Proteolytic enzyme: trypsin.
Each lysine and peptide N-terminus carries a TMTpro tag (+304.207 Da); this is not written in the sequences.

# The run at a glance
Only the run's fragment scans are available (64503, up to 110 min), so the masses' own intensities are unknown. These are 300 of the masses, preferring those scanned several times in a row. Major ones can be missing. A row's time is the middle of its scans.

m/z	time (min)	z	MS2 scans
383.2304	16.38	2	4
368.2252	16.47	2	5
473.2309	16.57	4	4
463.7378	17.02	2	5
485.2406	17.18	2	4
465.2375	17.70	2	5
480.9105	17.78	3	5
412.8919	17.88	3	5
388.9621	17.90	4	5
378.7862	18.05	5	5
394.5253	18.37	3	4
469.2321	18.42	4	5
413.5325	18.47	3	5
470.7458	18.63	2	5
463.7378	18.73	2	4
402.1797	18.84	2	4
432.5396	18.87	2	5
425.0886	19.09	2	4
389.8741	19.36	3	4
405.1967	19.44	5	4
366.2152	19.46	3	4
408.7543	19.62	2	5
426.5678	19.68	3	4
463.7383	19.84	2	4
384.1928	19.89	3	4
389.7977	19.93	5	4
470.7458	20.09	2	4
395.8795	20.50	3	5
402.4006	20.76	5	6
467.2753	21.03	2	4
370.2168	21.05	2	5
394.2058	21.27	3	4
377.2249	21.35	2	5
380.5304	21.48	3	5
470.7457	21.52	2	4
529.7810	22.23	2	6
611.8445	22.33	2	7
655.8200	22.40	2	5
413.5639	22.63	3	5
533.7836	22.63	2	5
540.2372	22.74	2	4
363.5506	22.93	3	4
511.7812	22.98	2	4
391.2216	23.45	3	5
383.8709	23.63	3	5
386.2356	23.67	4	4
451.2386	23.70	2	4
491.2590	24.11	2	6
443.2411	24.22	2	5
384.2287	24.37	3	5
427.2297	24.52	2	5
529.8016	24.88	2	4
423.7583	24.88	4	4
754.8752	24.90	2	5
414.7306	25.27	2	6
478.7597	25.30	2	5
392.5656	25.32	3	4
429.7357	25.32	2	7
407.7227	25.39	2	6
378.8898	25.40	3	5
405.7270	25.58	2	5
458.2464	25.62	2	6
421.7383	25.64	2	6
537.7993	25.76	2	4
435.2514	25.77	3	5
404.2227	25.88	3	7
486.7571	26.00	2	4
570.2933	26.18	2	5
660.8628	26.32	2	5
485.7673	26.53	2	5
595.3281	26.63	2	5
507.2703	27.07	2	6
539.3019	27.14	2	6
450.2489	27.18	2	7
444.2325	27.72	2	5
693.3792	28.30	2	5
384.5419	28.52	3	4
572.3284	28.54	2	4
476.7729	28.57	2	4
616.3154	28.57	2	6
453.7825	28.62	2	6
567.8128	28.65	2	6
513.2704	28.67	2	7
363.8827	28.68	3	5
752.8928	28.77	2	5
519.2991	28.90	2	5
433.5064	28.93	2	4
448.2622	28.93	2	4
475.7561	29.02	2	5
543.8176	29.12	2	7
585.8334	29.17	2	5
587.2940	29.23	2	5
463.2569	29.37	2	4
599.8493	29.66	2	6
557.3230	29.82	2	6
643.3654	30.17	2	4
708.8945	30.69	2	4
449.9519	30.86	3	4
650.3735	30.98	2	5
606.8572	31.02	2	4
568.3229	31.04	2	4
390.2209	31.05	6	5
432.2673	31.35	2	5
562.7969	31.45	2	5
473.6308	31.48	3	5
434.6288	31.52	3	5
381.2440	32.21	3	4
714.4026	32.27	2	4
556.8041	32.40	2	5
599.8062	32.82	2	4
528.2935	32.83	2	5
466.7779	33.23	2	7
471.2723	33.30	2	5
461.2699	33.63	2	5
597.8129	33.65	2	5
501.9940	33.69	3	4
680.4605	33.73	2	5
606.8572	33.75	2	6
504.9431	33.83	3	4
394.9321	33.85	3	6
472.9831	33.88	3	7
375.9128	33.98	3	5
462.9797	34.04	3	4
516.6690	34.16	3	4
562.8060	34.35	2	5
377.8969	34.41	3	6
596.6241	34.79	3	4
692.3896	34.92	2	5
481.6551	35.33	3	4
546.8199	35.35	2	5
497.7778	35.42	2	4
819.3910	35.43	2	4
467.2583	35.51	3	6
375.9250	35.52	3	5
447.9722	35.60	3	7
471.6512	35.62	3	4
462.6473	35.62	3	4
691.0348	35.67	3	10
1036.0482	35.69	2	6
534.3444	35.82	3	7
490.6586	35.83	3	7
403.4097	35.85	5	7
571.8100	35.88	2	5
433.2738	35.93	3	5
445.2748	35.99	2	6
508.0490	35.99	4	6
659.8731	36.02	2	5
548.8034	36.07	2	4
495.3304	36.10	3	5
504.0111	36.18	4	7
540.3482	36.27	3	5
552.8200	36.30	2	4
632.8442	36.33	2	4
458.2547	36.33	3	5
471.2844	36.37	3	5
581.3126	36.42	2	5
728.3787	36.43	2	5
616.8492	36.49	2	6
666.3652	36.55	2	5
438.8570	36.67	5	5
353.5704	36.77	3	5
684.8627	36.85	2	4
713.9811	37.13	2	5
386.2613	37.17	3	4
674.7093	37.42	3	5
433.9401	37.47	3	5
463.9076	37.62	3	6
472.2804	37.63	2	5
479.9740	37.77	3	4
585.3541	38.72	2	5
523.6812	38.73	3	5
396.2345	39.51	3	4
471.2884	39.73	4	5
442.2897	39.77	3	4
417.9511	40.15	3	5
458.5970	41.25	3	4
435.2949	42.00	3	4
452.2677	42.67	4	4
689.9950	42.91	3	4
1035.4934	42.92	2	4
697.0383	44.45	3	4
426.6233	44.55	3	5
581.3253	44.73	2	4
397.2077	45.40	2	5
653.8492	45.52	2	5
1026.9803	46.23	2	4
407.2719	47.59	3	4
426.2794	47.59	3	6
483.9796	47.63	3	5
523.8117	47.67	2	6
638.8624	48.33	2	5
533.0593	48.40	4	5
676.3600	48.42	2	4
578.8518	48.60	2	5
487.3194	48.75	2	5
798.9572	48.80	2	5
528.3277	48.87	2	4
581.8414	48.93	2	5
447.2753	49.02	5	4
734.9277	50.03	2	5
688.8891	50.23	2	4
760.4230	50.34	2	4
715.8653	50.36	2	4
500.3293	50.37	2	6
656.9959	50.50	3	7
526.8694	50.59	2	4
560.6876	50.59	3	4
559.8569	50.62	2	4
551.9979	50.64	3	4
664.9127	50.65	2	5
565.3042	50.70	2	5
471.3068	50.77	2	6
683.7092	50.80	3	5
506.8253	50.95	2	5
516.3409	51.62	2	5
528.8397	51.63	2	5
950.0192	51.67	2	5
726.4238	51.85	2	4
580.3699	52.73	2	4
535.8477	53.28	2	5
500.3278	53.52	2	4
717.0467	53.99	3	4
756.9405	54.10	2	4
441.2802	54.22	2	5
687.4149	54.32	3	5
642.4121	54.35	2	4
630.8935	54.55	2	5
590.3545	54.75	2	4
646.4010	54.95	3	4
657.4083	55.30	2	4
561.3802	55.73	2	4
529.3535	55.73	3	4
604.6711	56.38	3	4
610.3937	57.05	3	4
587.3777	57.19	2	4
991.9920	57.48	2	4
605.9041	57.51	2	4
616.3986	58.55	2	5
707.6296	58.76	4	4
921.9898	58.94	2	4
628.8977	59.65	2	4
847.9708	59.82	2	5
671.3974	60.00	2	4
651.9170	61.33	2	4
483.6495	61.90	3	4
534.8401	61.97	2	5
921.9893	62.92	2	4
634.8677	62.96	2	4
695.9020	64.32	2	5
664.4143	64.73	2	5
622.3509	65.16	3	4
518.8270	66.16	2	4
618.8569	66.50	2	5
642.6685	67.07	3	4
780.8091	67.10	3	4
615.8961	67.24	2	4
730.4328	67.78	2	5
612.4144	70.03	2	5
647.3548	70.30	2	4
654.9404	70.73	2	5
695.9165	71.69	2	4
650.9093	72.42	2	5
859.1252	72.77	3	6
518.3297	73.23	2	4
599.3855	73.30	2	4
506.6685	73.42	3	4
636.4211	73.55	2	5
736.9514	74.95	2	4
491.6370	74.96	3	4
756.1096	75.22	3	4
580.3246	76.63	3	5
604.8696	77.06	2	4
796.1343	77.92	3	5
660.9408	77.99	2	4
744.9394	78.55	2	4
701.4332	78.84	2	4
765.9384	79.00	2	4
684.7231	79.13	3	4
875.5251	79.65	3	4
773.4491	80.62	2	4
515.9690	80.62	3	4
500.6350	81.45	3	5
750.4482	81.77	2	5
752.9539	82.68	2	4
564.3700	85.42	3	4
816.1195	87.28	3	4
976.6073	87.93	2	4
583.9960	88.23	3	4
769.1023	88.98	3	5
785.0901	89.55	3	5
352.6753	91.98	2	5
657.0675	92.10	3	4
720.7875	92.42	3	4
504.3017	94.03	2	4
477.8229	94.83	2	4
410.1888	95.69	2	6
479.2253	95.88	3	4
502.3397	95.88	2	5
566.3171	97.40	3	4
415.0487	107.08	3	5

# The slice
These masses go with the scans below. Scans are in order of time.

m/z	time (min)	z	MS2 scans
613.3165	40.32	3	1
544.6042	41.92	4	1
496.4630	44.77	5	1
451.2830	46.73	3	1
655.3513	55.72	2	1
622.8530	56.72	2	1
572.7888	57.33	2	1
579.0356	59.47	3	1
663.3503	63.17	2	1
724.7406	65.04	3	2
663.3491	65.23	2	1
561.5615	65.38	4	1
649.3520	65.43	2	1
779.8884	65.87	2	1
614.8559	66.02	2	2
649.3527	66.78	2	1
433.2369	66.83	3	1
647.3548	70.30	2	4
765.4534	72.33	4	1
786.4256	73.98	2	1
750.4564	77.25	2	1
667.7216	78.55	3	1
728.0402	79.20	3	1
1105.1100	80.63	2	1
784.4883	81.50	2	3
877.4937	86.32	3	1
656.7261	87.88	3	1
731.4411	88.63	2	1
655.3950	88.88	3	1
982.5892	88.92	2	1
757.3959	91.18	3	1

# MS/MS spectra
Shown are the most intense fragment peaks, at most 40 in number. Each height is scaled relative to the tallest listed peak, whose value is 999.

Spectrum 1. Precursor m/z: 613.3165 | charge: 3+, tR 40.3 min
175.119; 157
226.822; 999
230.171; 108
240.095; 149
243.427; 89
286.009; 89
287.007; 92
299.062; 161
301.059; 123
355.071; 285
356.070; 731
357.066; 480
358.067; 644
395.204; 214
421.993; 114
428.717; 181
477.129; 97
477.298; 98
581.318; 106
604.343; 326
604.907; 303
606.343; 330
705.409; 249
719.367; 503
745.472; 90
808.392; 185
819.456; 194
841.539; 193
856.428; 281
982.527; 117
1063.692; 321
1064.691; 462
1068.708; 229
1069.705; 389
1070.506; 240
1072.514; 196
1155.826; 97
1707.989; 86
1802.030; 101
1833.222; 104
Proposed sequence: ATEVNYHDSGATIR [99%]
Peak annotations:
| m/z | ion |
|---|---|
| 719.37 | y7 |
| 606.34 | b3 |
| 604.34 | y6 |
| 856.43 | y8 |
| 705.41 | b4 |
| 819.46 | b5 |
| 428.72 | y8^2 |
| 175.12 | y1 |
| 982.53 | b6 |
| 477.30 | b2 |

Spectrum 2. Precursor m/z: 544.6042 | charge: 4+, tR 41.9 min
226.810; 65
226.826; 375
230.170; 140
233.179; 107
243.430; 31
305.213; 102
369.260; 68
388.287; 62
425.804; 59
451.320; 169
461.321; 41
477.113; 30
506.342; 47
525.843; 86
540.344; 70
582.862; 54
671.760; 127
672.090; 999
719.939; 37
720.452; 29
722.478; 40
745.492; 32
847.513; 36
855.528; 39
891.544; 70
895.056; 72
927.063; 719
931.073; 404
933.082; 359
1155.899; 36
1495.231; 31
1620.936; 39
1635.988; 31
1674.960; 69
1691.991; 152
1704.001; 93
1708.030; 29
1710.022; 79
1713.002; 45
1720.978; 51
Proposed sequence: KIAENQKK [90%]
Peak annotations:
| m/z | ion |
|---|---|
| 451.32 | y1 |
| 305.21 | whole tag |
| 525.84 | b4^2 |
| 540.34 | prec-17^4 |
| 369.26 | b1^2 |
| 425.80 | b2^2 |
| 582.86 | b5^2 |
| 506.34 | y3^2 |
| 461.32 | b3^2 |
| 719.94 | y7^2 |

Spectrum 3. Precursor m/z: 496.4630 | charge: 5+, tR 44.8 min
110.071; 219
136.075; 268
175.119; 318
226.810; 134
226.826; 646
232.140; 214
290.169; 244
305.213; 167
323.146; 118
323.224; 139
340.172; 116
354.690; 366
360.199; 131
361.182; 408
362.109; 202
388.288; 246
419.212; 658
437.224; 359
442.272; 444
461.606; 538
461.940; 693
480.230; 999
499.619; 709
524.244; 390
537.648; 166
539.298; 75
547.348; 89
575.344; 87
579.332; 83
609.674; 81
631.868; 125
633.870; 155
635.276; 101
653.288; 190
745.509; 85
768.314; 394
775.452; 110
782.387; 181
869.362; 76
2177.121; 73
Proposed sequence: HHEEIKNITDEYEGR [99%]
Peak annotations:
| m/z | ion |
|---|---|
| 499.62 | b7^3 |
| 461.94 | b6^3 13C |
| 419.21 | b4^2 |
| 461.61 | b6^3 |
| 442.27 | b1 |
| 361.18 | y3 |
| 768.31 | y6 |
| 524.24 | y4 |
| 354.69 | b3^2 |
| 175.12 | y1 |
| 136.08 | imm Y |
| 290.17 | b2^2 |
| 110.07 | imm H |
| 232.14 | y2 |
| 653.29 | y5 |
| 305.21 | whole tag |
| 635.28 | y5-18 |
| 547.35 | int. KN |
| 579.33 | b2 |
| 869.36 | y7 |

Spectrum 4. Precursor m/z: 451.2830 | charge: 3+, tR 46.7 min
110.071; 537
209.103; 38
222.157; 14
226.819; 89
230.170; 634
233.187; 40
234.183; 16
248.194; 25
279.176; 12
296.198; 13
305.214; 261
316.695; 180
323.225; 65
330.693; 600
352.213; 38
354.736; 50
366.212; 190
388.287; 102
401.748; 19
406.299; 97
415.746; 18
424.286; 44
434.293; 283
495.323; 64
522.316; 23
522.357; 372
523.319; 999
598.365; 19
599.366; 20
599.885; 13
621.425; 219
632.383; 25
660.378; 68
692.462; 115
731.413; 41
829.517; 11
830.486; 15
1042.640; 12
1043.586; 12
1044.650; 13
Proposed sequence: FAHAVAK [98%]
Peak annotations:
| m/z | ion |
|---|---|
| 523.32 | b2 |
| 330.69 | b3^2 |
| 110.07 | imm H |
| 522.36 | y2 |
| 434.29 | y1-17 |
| 305.21 | whole tag |
| 621.43 | y3 |
| 366.21 | b4^2 |
| 692.46 | y4 |
| 660.38 | b3 |
| 495.32 | a2 |
| 424.29 | a1 |
| 731.41 | b4 |
| 209.10 | int. AH |
| 632.38 | a3 |
| 415.75 | b5^2 |
| 830.49 | b5 |
| 829.52 | y5 |

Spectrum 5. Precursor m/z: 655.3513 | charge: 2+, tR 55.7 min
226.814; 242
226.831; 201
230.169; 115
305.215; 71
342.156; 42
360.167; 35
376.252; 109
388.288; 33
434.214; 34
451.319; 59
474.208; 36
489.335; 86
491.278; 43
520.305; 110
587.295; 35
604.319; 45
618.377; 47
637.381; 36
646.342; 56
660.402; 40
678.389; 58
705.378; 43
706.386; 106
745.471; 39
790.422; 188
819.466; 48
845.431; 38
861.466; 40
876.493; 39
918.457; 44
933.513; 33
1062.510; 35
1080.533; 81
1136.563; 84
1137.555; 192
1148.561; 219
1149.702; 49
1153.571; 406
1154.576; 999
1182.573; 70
Proposed sequence: SQWLGGW(ox)R [75%]
Peak annotations:
| m/z | ion |
|---|---|
| 520.31 | b2 |
| 706.39 | b3 |
| 305.22 | whole tag |
| 678.39 | a3 |
| 646.34 | prec-18^2 |
| 819.47 | b4 |
| 604.32 | y5 |
| 918.46 | y7 |
| 876.49 | b5 |
| 474.21 | y4-17 |
| 360.17 | y2-17 |
| 587.30 | y5-17 |
| 434.21 | y3 |
| 933.51 | b6 |

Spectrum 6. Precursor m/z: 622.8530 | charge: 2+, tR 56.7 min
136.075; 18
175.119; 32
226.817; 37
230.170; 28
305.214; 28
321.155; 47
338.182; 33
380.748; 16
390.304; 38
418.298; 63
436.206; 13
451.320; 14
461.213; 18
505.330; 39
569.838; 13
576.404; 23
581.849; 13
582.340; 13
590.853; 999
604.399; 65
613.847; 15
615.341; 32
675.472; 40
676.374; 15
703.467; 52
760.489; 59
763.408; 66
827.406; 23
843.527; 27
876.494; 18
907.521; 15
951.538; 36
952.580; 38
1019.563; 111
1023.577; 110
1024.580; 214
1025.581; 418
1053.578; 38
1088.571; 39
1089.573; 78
Proposed sequence: ISVVGM(ox)YR [99%]
Peak annotations:
| m/z | ion |
|---|---|
| 590.85 | prec-64^2 |
| 763.41 | y7-64 |
| 604.40 | b3 |
| 418.30 | b1 |
| 760.49 | b5 |
| 703.47 | b4 |
| 321.16 | y5^2 |
| 675.47 | a4 |
| 505.33 | b2 |
| 390.30 | a1 |
| 338.18 | y2 |
| 175.12 | y1 |
| 305.21 | whole tag |
| 843.53 | b6-64 |
| 576.40 | a3 |
| 827.41 | y7 |
| 136.08 | imm Y |
| 613.85 | prec-18^2 |
| 676.37 | y6-64 |
| 907.52 | b6 |

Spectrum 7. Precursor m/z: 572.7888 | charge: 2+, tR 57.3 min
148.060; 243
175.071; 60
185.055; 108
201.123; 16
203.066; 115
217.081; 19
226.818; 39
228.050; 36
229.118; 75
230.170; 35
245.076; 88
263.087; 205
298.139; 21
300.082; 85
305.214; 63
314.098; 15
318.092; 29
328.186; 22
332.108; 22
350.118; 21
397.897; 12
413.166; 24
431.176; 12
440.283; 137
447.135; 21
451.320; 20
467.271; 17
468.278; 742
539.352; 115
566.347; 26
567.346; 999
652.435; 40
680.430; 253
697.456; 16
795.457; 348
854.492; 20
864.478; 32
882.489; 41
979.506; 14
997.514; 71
Proposed sequence: YVLDSDE [99%]
Peak annotations:
| m/z | ion |
|---|---|
| 567.35 | b2 |
| 468.28 | b1 |
| 795.46 | b4 |
| 680.43 | b3 |
| 148.06 | y1 |
| 263.09 | y2 |
| 440.28 | a1 |
| 539.35 | a2 |
| 203.07 | int. DS |
| 185.06 | int. DS-18 |
| 245.08 | y2-18 |
| 300.08 | int. DSD-18 |
| 229.12 | int. LD |
| 997.51 | b6 |
| 305.21 | whole tag |
| 175.07 | int. DS-28 |
| 882.49 | b5 |
| 652.44 | a3 |
| 864.48 | b5-18 |
| 318.09 | int. DSD |
| 328.19 | int. VLD |
| 332.11 | y3-18 |
| 350.12 | y3 |
| 447.14 | y4-18 |
| 854.49 | a5 |
| 201.12 | int. LD-28 |
| 979.51 | b6-18 |
| 431.18 | int. LDSD |

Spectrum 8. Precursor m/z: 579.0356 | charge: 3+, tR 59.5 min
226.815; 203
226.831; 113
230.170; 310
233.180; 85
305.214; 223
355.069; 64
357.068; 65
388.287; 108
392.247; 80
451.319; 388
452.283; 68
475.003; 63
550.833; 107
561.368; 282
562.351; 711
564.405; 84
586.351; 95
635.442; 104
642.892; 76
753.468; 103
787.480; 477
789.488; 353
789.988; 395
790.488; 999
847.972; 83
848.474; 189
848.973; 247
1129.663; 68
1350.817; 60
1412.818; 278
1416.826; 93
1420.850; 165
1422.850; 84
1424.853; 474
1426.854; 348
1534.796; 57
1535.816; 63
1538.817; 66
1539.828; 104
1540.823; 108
Proposed sequence: SFKEALK [90%]
Peak annotations:
| m/z | ion |
|---|---|
| 451.32 | y1 |
| 305.21 | whole tag |
| 550.83 | b4^2 |
| 635.44 | y3 |
| 586.35 | b5^2 |
| 564.41 | y2 |
| 392.25 | b1 |
| 642.89 | b6^2 |

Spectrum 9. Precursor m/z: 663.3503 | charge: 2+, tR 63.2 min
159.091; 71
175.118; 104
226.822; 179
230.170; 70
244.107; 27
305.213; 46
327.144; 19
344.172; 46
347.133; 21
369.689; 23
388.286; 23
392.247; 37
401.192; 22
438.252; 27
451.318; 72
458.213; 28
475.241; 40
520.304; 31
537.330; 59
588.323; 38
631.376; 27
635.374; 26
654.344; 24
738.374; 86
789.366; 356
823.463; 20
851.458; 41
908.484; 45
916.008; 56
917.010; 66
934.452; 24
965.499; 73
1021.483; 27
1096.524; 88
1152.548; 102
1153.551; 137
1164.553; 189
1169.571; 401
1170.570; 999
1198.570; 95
Proposed sequence: SQW(diox)LGGWR [90%]
Peak annotations:
| m/z | ion |
|---|---|
| 789.37 | y6-17 |
| 175.12 | y1 |
| 738.37 | b3 |
| 965.50 | b6 |
| 159.09 | imm W |
| 305.21 | whole tag |
| 344.17 | y2-17 |
| 908.48 | b5 |
| 851.46 | b4 |
| 475.24 | y4 |
| 588.32 | y5 |
| 392.25 | b1 |
| 520.30 | b2 |
| 458.21 | y4-17 |
| 934.45 | y7 |
| 654.34 | prec-18^2 |
| 401.19 | y3-17 |
| 823.46 | a4 |

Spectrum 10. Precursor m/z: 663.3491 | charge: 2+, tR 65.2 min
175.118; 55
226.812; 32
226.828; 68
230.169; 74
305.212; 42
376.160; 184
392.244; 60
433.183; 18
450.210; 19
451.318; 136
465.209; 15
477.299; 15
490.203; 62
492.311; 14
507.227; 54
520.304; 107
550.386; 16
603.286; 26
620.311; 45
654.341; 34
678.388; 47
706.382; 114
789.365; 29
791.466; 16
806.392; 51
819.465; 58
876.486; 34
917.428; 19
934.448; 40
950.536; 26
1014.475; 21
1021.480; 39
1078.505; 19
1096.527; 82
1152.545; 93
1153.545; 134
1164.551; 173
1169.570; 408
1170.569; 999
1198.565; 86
The same precursor as scan 9, but 2 min later. A modification may sit on another residue here, which would move the fragments between the two sites. The peaks in common include scan 9's b1, b2, y1 and y7.
Proposed sequence: SQWLGGW(diox)R [90%]
Peak annotations:
| m/z | ion |
|---|---|
| 376.16 | y2-17 |
| 706.38 | b3 |
| 520.30 | b2 |
| 490.20 | y4-17 |
| 392.24 | b1 |
| 819.47 | b4 |
| 175.12 | y1 |
| 507.23 | y4 |
| 806.39 | y6 |
| 678.39 | a3 |
| 620.31 | y5 |
| 305.21 | whole tag |
| 934.45 | y7 |
| 876.49 | b5 |
| 654.34 | prec-18^2 |
| 789.37 | y6-17 |
| 603.29 | y5-17 |
| 450.21 | y3 |
| 917.43 | y7-17 |
| 433.18 | y3-17 |
| 791.47 | a4 |
| 492.31 | a2 |

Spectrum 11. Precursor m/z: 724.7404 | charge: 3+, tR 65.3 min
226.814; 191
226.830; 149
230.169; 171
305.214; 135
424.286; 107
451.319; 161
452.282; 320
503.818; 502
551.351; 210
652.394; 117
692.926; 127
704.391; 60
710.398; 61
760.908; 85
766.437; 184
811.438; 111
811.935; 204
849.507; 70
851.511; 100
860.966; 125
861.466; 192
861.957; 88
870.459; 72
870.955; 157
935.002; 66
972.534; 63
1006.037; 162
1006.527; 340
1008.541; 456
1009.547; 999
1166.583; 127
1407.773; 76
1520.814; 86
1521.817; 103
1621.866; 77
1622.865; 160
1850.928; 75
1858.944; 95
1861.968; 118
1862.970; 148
Proposed sequence: FVTGGPMGDAGLTGRK [90%]
Peak annotations:
| m/z | ion |
|---|---|
| 503.82 | y7^2 |
| 452.28 | b1 |
| 551.35 | b2 |
| 811.94 | y14^2 13C |
| 861.47 | y15^2 13C |
| 766.44 | b5 |
| 451.32 | y1 |
| 305.21 | whole tag |
| 1166.58 | b9 |
| 860.97 | y15^2 |
| 652.39 | b3 |
| 811.44 | y14^2 |
| 424.29 | a1 |
| 1521.82 | y13 13C |
| 1520.81 | y13 |
| 760.91 | y13^2 |
| 1621.87 | y14 |

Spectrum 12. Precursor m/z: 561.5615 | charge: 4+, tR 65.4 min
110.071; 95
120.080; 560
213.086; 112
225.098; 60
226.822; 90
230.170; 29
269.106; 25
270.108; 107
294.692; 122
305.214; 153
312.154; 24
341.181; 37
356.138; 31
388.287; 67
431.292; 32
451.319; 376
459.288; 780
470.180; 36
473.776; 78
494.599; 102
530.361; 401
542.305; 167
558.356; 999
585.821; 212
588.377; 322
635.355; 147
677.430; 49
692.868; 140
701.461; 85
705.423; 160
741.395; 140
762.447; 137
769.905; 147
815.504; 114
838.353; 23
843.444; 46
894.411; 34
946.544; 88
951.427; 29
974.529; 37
Proposed sequence: PGVFGPDVSHMNLHK [99%]
Peak annotations:
| m/z | ion |
|---|---|
| 558.36 | b3 |
| 459.29 | b2 |
| 120.08 | imm F |
| 530.36 | a3 |
| 451.32 | y1 |
| 588.38 | y2 |
| 585.82 | y7^2 |
| 542.31 | y6^2 |
| 705.42 | b4 |
| 305.21 | whole tag |
| 635.36 | y8^2 |
| 769.91 | y11^2 |
| 741.40 | y10^2 |
| 692.87 | y9^2 |
| 762.45 | b5 |
| 294.69 | y2^2 |
| 815.50 | y4 |
| 213.09 | int. PD |
| 270.11 | int. GPD |
| 494.60 | y10^3 |
| 110.07 | imm H |
| 946.54 | y5 |
| 701.46 | y3 |
| 473.78 | y5^2 |
| 225.10 | int. SH |
| 677.43 | a4 |
| 843.44 | y12^2 |
| 974.53 | b7 |
| 470.18 | int. SHMN |
| 431.29 | a2 |
| 356.14 | int. SHM |
| 269.11 | int. HM |
| 312.15 | int. PDV |

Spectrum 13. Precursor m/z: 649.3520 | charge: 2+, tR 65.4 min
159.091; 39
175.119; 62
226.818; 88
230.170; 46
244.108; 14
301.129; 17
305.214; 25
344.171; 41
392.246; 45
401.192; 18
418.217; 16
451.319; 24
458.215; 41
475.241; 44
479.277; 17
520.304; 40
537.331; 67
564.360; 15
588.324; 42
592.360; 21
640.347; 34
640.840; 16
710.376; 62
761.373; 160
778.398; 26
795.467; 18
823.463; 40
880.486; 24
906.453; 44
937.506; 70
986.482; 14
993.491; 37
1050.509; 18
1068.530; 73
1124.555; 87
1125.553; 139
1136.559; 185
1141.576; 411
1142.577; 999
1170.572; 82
Relative to scan 10, this peptide measures about 27.99 Da lighter. The peaks in common include that scan's b1, b2 and y1. Shifted by that mass: scan 10's y6 to 778.40, y7 to 906.45.
Proposed sequence: SQW(kyn)LGGWR [90%]
Peak annotations:
| m/z | ion |
|---|---|
| 761.37 | y6-17 |
| 937.51 | b6 |
| 175.12 | y1 |
| 710.38 | b3 |
| 392.25 | b1 |
| 475.24 | y4 |
| 906.45 | y7 |
| 588.32 | y5 |
| 344.17 | y2-17 |
| 458.22 | y4-17 |
| 823.46 | b4 |
| 520.30 | b2 |
| 159.09 | imm W |
| 640.35 | prec-18^2 |
| 778.40 | y6 |
| 305.21 | whole tag |
| 880.49 | b5 |
| 795.47 | a4 |
| 401.19 | y3-17 |
| 301.13 | int. GGW |
| 418.22 | y3 |
| 640.84 | prec-17^2 |

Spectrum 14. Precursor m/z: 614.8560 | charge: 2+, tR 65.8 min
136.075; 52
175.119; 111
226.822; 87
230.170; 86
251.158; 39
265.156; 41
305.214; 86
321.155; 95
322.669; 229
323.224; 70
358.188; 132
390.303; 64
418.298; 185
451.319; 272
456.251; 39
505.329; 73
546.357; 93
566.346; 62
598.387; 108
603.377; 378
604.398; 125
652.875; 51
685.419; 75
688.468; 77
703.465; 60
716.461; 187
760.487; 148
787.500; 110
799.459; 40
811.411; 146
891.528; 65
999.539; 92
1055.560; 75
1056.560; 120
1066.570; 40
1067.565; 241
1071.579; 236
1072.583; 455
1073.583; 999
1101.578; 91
Against scan 6, this peptide measures about 15.99 Da lighter. Recurring here: that scan's b1, b2, b3, b4, b5 and y1. Moved by the same mass: scan 6's b6 to 891.53, y7 to 811.41.
Proposed sequence: ISVVGMYR [99%]
Peak annotations:
| m/z | ion |
|---|---|
| 418.30 | b1 |
| 760.49 | b5 |
| 811.41 | y7 |
| 604.40 | b3 |
| 175.12 | y1 |
| 321.16 | y2-17 |
| 305.21 | whole tag |
| 505.33 | b2 |
| 891.53 | b6 |
| 390.30 | a1 |
| 703.47 | b4 |
| 136.08 | imm Y |
Apparently also in the isolation window: LQGIAQQNSFK (3+, m/z 614.70): y1 451.32, b2 546.36, y2 598.39, b3 603.38, y3 685.42, b4 716.46, b5 787.50, y4 799.46

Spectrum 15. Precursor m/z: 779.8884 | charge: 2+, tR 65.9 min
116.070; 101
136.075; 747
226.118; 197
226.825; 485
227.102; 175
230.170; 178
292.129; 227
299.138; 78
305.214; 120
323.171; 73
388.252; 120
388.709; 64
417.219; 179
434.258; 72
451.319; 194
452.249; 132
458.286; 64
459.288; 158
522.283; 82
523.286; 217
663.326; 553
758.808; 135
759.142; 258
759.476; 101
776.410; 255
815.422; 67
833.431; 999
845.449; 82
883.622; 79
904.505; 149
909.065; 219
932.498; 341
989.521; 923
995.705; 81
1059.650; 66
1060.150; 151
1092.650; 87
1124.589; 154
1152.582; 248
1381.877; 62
Proposed sequence: ENDLGVGYYQP [99%]
Peak annotations:
| m/z | ion |
|---|---|
| 833.43 | b5 |
| 989.52 | b7 |
| 136.08 | imm Y |
| 663.33 | b3 |
| 932.50 | b6 |
| 776.41 | b4 |
| 1152.58 | b8 |
| 292.13 | int. YQ |
| 226.12 | y2-18 |
| 227.10 | y2-17 |
| 1124.59 | a8 |
| 904.51 | a6 |
| 305.21 | whole tag |
| 116.07 | y1 |
| 434.26 | b1 |
| 815.42 | b5-18 |

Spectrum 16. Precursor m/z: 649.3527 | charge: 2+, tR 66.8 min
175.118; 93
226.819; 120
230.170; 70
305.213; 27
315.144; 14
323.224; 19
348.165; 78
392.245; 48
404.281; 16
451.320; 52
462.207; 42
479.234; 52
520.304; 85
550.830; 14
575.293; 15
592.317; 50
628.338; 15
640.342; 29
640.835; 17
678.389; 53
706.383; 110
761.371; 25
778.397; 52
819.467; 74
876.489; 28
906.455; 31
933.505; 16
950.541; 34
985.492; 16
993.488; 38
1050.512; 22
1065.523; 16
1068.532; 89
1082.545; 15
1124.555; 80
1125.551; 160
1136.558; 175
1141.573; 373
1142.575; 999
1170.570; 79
The same precursor as scan 13. A modification may sit on another residue here, which would move the fragments between the two sites. Recurring here: that scan's b1, b2, y1, y6 and y7.
Proposed sequence: SQWLGGW(kyn)R [90%]
Peak annotations:
| m/z | ion |
|---|---|
| 706.38 | b3 |
| 175.12 | y1 |
| 520.30 | b2 |
| 348.17 | y2-17 |
| 819.47 | b4 |
| 678.39 | a3 |
| 778.40 | y6 |
| 479.23 | y4 |
| 592.32 | y5 |
| 392.25 | b1 |
| 462.21 | y4-17 |
| 906.46 | y7 |
| 640.34 | prec-18^2 |
| 876.49 | b5 |
| 305.21 | whole tag |
| 761.37 | y6-17 |
| 640.84 | prec-17^2 |
| 933.51 | b6 |
| 575.29 | y5-17 |

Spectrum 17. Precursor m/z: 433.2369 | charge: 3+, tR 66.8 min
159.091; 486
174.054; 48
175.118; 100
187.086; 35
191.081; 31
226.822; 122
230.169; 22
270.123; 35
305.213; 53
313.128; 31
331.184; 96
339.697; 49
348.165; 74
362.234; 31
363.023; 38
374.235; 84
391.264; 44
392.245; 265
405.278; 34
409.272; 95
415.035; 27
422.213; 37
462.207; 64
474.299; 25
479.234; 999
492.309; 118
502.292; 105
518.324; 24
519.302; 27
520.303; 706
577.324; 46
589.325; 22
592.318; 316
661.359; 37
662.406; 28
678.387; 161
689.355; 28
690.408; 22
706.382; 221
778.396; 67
The same neutral mass as scan 13, in a different charge state. A modification may sit on another residue here, which would move the fragments between the two sites. Shared peaks include that scan's b1, b2, y1 and y6.
Proposed sequence: SQWLGGW(kyn)R [90%]
Peak annotations:
| m/z | ion |
|---|---|
| 479.23 | y4 |
| 520.30 | b2 |
| 159.09 | imm W |
| 592.32 | y5 |
| 392.25 | b1 |
| 706.38 | b3 |
| 678.39 | a3 |
| 492.31 | a2 |
| 502.29 | b2-18 |
| 175.12 | y1 |
| 348.17 | y2-17 |
| 778.40 | y6 |
| 462.21 | y4-17 |
| 305.21 | whole tag |
| 422.21 | y3 |
| 689.36 | b3-17 |

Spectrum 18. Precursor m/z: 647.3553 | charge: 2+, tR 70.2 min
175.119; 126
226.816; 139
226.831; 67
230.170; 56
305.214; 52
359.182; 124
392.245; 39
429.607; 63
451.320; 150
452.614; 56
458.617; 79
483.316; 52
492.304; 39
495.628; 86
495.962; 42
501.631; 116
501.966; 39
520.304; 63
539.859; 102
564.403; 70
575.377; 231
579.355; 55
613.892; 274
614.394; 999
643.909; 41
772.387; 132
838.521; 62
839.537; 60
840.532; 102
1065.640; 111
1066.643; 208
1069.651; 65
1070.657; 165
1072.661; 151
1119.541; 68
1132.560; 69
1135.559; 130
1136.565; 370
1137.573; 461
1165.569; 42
Compared with scan 17, the neutral mass is about 3.99 Da lighter. The peaks in common include scan 17's b1, b2 and y1.
Proposed sequence: SQWLGGWR [90%]
Peak annotations:
| m/z | ion |
|---|---|
| 175.12 | y1 |
| 520.30 | b2 |
| 305.21 | whole tag |
| 392.25 | b1 |
| 492.30 | a2 |

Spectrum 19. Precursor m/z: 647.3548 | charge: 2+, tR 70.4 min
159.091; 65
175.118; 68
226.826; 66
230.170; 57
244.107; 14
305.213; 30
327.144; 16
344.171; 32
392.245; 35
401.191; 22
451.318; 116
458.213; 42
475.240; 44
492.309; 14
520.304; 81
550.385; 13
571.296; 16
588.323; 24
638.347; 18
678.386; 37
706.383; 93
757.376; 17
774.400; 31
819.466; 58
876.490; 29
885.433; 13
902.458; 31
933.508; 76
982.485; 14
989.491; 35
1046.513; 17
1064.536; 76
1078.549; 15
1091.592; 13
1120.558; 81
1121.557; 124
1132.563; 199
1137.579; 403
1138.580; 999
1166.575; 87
The same precursor as scan 18 and at about the same time. Recurring here: that scan's b1, b2 and y1.
Proposed sequence: SQWLGGWR [99%]
Peak annotations:
| m/z | ion |
|---|---|
| 706.38 | b3 |
| 520.30 | b2 |
| 933.51 | b6 |
| 175.12 | y1 |
| 159.09 | imm W |
| 819.47 | b4 |
| 475.24 | y4 |
| 458.21 | y4-17 |
| 678.39 | a3 |
| 392.25 | b1 |
| 344.17 | y2-17 |
| 774.40 | y6 |
| 902.46 | y7 |
| 305.21 | whole tag |
| 876.49 | b5 |
| 588.32 | y5 |
| 401.19 | y3-17 |
| 638.35 | prec-18^2 |
| 757.38 | y6-17 |
| 571.30 | y5-17 |
| 492.31 | a2 |
| 885.43 | y7-17 |

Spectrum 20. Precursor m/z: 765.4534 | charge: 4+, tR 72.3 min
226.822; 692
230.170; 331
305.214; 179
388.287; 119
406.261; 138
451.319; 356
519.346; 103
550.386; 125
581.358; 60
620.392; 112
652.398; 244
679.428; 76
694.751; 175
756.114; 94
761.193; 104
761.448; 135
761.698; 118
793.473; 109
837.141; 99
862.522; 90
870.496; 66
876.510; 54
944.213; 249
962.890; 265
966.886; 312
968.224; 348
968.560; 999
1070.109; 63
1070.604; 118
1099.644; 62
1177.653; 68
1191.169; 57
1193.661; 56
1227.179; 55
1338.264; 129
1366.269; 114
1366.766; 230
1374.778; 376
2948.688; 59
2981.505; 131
Proposed sequence: TITLEDFNKKYNEVK [99%]
Peak annotations:
| m/z | ion |
|---|---|
| 451.32 | y1 |
| 305.21 | whole tag |
| 694.75 | y9^3 |
| 406.26 | b1 |
| 761.45 | prec-17^4 13C |
| 550.39 | y2 |
| 761.70 | prec-17^4 13C2 |
| 620.39 | b3 |
| 793.47 | y4 |
| 761.19 | prec-17^4 |
| 519.35 | b2 |
| 837.14 | b13^3 |
| 756.11 | b11^3 |
| 862.52 | b5 |
| 679.43 | y3 |

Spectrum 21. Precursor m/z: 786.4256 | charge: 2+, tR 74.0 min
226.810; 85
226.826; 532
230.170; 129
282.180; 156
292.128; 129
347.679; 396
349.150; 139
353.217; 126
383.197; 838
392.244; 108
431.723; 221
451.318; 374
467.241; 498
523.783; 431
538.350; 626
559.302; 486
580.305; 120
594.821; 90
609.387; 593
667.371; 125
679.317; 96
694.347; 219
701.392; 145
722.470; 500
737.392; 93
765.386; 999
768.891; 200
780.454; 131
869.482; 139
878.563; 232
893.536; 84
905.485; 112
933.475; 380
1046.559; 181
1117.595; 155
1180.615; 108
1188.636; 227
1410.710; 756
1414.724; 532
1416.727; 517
Proposed sequence: SFQLITQMSGR [90%]
Peak annotations:
| m/z | ion |
|---|---|
| 780.45 | b4 |
| 667.37 | b3 |
| 905.49 | y8 |
| 392.24 | b1 |
| 1180.62 | y10 |
| 679.32 | y6 |
| 893.54 | b5 |
Apparently also in the isolation window: AGM(ox)NAPAIAAYQGVLASK (3+, m/z 786.44): y1 451.32, y2 538.35, b3 580.31, y3 609.39, b4 694.35, y4 722.47, b5 765.39, y6 878.56, b7 933.48, b8 1046.56, b9 1117.60, b10 1188.64

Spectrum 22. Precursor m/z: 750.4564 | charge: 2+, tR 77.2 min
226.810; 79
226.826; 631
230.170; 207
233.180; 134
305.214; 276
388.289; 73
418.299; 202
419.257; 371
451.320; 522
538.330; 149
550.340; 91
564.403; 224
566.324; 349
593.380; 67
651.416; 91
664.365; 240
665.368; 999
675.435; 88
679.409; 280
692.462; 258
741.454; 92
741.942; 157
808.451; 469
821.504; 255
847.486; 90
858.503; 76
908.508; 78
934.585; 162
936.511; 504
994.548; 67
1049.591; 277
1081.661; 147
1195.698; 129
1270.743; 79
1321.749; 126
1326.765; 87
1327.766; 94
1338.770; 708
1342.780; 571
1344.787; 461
Proposed sequence: NFLEQLK [99%]
Peak annotations:
| m/z | ion |
|---|---|
| 451.32 | y1 |
| 936.51 | b5 |
| 808.45 | b4 |
| 419.26 | b1 |
| 566.32 | b2 |
| 679.41 | b3 |
| 1049.59 | b6 |
| 305.21 | whole tag |
| 692.46 | y3 |
| 821.50 | y4 |
| 564.40 | y2 |
| 934.59 | y5 |
| 741.94 | prec-17^2 |
| 538.33 | a2 |
| 1081.66 | y6 |
| 741.45 | prec-18^2 |
| 651.42 | a3 |
| 675.44 | y3-17 |

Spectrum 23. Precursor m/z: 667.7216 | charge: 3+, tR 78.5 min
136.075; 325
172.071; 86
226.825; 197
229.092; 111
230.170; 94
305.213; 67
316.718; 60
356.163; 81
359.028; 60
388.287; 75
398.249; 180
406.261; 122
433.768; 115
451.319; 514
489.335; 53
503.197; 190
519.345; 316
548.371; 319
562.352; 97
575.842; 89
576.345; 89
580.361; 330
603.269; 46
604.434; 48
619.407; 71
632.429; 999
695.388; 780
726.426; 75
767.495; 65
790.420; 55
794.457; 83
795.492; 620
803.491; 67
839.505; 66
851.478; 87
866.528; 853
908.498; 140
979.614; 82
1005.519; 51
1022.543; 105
Proposed sequence: TLLYAINGGVDEK [99%]
Peak annotations:
| m/z | ion |
|---|---|
| 632.43 | b3 |
| 866.53 | b5 |
| 695.39 | y3 |
| 795.49 | b4 |
| 451.32 | y1 |
| 580.36 | y2 |
| 136.08 | imm Y |
| 519.35 | b2 |
| 908.50 | y6 |
| 406.26 | b1 |
| 229.09 | int. NGG |
| 1022.54 | y7 |
| 562.35 | y2-18 |
| 851.48 | y5 |
| 172.07 | int. NG |
| 794.46 | y4 |
| 979.61 | b6 |
| 305.21 | whole tag |
| 767.50 | a4 |
| 1005.52 | y7-17 |
| 604.43 | a3 |

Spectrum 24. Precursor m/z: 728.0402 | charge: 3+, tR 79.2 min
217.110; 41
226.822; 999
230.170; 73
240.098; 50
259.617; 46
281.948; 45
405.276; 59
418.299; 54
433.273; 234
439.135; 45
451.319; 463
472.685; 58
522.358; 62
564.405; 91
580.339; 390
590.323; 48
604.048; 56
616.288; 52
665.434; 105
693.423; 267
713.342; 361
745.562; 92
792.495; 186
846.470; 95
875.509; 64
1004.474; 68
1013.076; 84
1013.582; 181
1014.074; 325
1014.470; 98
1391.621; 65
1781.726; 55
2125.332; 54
Proposed sequence: QFIVGTNNYQPMYFR [99%]
Peak annotations:
| m/z | ion |
|---|---|
| 580.34 | b2 |
| 713.34 | y5 |
| 693.42 | b3 |
| 433.27 | b1 |
| 792.50 | b4 |
| 665.43 | a3 |
| 1004.47 | y7 |
| 405.28 | a1 |
| 616.29 | y4 |

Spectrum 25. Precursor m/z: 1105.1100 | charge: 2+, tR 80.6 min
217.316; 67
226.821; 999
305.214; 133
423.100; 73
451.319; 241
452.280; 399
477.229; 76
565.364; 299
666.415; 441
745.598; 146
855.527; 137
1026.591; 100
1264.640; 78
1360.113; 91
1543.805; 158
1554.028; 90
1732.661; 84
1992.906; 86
Proposed sequence: FITPQYEGNSGFLK [90%]
Peak annotations:
| m/z | ion |
|---|---|
| 666.42 | b3 |
| 452.28 | b1 |
| 565.36 | b2 |
| 451.32 | y1 |
| 1543.81 | y11 |
| 855.53 | y5 |
| 305.21 | whole tag |
| 1026.59 | y7 |

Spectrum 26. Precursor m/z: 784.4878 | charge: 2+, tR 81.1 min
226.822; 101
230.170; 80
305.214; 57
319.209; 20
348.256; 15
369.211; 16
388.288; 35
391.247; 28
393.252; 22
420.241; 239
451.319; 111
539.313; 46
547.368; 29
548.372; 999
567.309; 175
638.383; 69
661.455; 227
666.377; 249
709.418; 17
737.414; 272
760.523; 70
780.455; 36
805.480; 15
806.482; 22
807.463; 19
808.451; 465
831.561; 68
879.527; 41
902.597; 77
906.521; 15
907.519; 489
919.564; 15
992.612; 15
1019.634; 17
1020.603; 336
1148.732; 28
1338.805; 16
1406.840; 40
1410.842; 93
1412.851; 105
Proposed sequence: DFVAAVLPK [99%]
Peak annotations:
| m/z | ion |
|---|---|
| 548.37 | y2 |
| 907.52 | b6 |
| 808.45 | b5 |
| 1020.60 | b7 |
| 737.41 | b4 |
| 666.38 | b3 |
| 420.24 | b1 |
| 661.46 | y3 |
| 567.31 | b2 |
| 451.32 | y1 |
| 902.60 | y6 |
| 760.52 | y4 |
| 638.38 | a3 |
| 831.56 | y5 |
| 305.21 | whole tag |
| 539.31 | a2 |
| 879.53 | a6 |
| 780.46 | a5 |
| 1148.73 | y8 |
| 709.42 | a4 |
| 992.61 | a7 |

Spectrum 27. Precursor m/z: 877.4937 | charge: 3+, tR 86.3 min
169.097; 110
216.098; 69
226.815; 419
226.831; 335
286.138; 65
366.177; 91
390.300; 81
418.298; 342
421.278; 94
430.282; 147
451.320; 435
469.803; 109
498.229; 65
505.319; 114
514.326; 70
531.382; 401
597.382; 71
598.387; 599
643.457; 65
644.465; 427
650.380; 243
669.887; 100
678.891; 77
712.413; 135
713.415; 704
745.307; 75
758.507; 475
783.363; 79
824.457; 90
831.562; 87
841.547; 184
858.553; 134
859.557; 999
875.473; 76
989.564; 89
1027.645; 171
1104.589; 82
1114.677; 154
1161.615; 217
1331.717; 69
Proposed sequence: ILINTPASQGGIGDLYN(deam)FK [99%]
Peak annotations:
| m/z | ion |
|---|---|
| 859.56 | b5 |
| 713.42 | y3 |
| 598.39 | y2 |
| 758.51 | b4 |
| 451.32 | y1 |
| 644.47 | b3 |
| 531.38 | b2 |
| 418.30 | b1 |
| 1161.62 | y7 |
| 841.55 | b5-18 |
| 1027.65 | b7 |
| 1114.68 | b8 |
| 169.10 | int. PA |
| 989.56 | y5 |
| 831.56 | a5 |
| 1104.59 | y6 |
| 390.30 | a1 |
| 216.10 | int. NT |
| 1331.72 | y9 |
| 286.14 | int. IGD |
| 498.23 | int. PASQGG |

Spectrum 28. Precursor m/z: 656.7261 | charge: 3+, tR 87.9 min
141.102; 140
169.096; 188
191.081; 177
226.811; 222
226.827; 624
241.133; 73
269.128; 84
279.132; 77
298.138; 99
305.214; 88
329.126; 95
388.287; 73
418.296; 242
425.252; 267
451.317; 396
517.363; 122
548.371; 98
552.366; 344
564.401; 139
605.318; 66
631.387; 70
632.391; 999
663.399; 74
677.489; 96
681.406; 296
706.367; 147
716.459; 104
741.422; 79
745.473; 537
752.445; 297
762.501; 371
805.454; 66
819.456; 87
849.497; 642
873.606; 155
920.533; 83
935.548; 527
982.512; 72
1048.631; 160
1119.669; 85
Proposed sequence: IVDIW(kyn)LAPAETK [90%]
Peak annotations:
| m/z | ion |
|---|---|
| 632.39 | b3 |
| 849.50 | y5 |
| 745.47 | b4 |
| 935.55 | b5 |
| 451.32 | y1 |
| 552.37 | y2 |
| 752.45 | y4 |
| 681.41 | y3 |
| 425.25 | y5^2 |
| 418.30 | b1 |
| 169.10 | int. AP |
| 1048.63 | b6 |
| 141.10 | int. AP-28 |
| 517.36 | b2 |
| 298.14 | int. PAE |
| 305.21 | whole tag |
| 1119.67 | b7 |
| 920.53 | y6 |
| 663.40 | y3-18 |

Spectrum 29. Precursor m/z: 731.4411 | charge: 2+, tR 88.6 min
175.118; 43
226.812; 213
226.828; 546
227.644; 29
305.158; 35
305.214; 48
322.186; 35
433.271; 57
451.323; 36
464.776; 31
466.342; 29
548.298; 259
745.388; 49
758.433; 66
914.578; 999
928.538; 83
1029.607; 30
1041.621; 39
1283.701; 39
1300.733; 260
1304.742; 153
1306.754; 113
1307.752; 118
Proposed sequence: QDPLLGLVFR [99%]
Peak annotations:
| m/z | ion |
|---|---|
| 914.58 | y8 |
| 548.30 | b2 |
| 928.54 | b6 |
| 758.43 | b4 |
| 433.27 | b1 |
| 305.21 | whole tag |
| 175.12 | y1 |
| 1041.62 | b7 |
| 305.16 | y2-17 |
| 322.19 | y2 |
| 1029.61 | y9 |

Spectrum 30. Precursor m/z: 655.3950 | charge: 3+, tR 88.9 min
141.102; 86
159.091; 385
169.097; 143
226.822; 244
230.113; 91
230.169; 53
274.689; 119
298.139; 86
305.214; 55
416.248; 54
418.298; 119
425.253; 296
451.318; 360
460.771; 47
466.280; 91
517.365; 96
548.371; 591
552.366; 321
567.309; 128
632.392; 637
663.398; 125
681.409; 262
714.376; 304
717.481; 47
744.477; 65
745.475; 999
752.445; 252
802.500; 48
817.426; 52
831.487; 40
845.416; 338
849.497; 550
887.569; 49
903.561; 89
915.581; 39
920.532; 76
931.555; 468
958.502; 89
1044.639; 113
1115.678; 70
Compared with scan 28, this peptide measures about 3.99 Da lighter. Recurring here: scan 28's b4, y1, y2, y3, y4, y5, y5^2 and y6. Moved by the same mass: that scan's b5 to 931.56, b6 to 1044.64, b7 to 1115.68.
Proposed sequence: IVDIWLAPAETK [99%]
Peak annotations:
| m/z | ion |
|---|---|
| 745.48 | b4 |
| 632.39 | b3 |
| 849.50 | y5 |
| 931.56 | b5 |
| 159.09 | imm W |
| 451.32 | y1 |
| 552.37 | y2 |
| 425.25 | y5^2 |
| 681.41 | y3 |
| 752.45 | y4 |
| 169.10 | int. AP |
| 663.40 | y3-18 |
| 418.30 | b1 |
| 1044.64 | b6 |
| 517.37 | b2 |
| 903.56 | a5 |
| 298.14 | int. PAE |
| 141.10 | int. AP-28 |
| 920.53 | y6 |
| 1115.68 | b7 |
| 305.21 | whole tag |
| 416.25 | y5-18^2 |
| 717.48 | a4 |
| 460.77 | y6^2 |
| 831.49 | y5-18 |

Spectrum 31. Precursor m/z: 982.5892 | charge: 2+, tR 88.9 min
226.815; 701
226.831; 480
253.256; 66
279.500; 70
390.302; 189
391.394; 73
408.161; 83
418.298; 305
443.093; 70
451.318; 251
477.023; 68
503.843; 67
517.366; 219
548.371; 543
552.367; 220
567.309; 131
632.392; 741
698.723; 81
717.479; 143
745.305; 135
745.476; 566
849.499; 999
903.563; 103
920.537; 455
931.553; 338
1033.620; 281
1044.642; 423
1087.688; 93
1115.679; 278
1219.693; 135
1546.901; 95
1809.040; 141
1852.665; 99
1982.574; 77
Same neutral mass as scan 30, in a different charge state and at about the same time. The peaks in common include scan 30's b4, b5, b6, b7, y1, y2, y5 and y6.
Proposed sequence: IVDIWLAPAETK [99%]
Peak annotations:
| m/z | ion |
|---|---|
| 849.50 | y5 |
| 632.39 | b3 |
| 745.48 | b4 |
| 920.54 | y6 |
| 1044.64 | b6 |
| 931.55 | b5 |
| 418.30 | b1 |
| 1033.62 | y7 |
| 1115.68 | b7 |
| 451.32 | y1 |
| 552.37 | y2 |
| 517.37 | b2 |
| 390.30 | a1 |
| 717.48 | a4 |
| 1219.69 | y8 |
| 903.56 | a5 |
| 1087.69 | a7 |

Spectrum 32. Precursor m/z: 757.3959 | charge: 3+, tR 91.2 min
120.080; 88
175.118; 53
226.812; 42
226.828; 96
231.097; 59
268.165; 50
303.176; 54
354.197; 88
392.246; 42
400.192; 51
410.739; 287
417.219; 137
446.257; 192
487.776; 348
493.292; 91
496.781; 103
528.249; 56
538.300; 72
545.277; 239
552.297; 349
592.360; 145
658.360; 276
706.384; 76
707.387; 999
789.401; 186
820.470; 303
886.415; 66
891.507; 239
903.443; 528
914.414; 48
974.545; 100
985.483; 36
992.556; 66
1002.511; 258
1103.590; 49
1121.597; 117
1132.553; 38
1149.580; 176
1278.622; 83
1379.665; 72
Proposed sequence: STVDLATEFVNMIQNQR [99%]
Peak annotations:
| m/z | ion |
|---|---|
| 707.39 | b4 |
| 903.44 | y7 |
| 820.47 | b5 |
| 658.36 | y5 |
| 1002.51 | y8 |
| 891.51 | b6 |
| 545.28 | y4 |
| 789.40 | y6 |
| 1149.58 | y9 |
| 592.36 | b3 |
| 417.22 | y3 |
| 1121.60 | b8 |
| 974.55 | b7-18 |
| 493.29 | b2 |
| 120.08 | imm F |
| 1278.62 | y10 |
| 1379.67 | y11 |
| 992.56 | b7 |
| 886.42 | y7-17 |
| 231.10 | int. TE |
| 528.25 | y4-17 |
| 303.18 | y2 |
| 175.12 | y1 |
| 400.19 | y3-17 |
| 1103.59 | b8-18 |
| 392.25 | b1 |
| 1132.55 | y9-17 |
| 985.48 | y8-17 |

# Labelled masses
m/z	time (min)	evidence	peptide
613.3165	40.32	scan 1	ATEVNYHDSGATIR
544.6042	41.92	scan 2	KIAENQKK
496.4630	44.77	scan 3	HHEEIKNITDEYEGR
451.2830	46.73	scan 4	FAHAVAK
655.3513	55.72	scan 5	SQWLGGW(ox)R (uncertain)
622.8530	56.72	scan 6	ISVVGM(ox)YR
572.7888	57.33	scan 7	YVLDSDE
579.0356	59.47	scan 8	SFKEALK
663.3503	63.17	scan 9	SQW(diox)LGGWR
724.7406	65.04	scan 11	FVTGGPMGDAGLTGRK
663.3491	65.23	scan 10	SQWLGGW(diox)R
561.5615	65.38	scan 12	PGVFGPDVSHMNLHK
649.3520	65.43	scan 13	SQW(kyn)LGGWR
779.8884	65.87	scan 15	ENDLGVGYYQP
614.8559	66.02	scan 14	ISVVGMYR
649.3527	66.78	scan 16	SQWLGGW(kyn)R
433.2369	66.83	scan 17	SQWLGGW(kyn)R
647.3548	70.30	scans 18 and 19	SQWLGGWR
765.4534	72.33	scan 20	TITLEDFNKKYNEVK
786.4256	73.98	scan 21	SFQLITQMSGR
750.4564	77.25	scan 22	NFLEQLK
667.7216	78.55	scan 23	TLLYAINGGVDEK
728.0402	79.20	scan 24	QFIVGTNNYQPMYFR
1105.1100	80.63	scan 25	FITPQYEGNSGFLK
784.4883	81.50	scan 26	DFVAAVLPK
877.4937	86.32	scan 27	ILINTPASQGGIGDLYN(deam)FK
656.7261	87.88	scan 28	IVDIW(kyn)LAPAETK
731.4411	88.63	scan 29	QDPLLGLVFR
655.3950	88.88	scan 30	IVDIWLAPAETK
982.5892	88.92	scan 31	IVDIWLAPAETK
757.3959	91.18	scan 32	STVDLATEFVNMIQNQR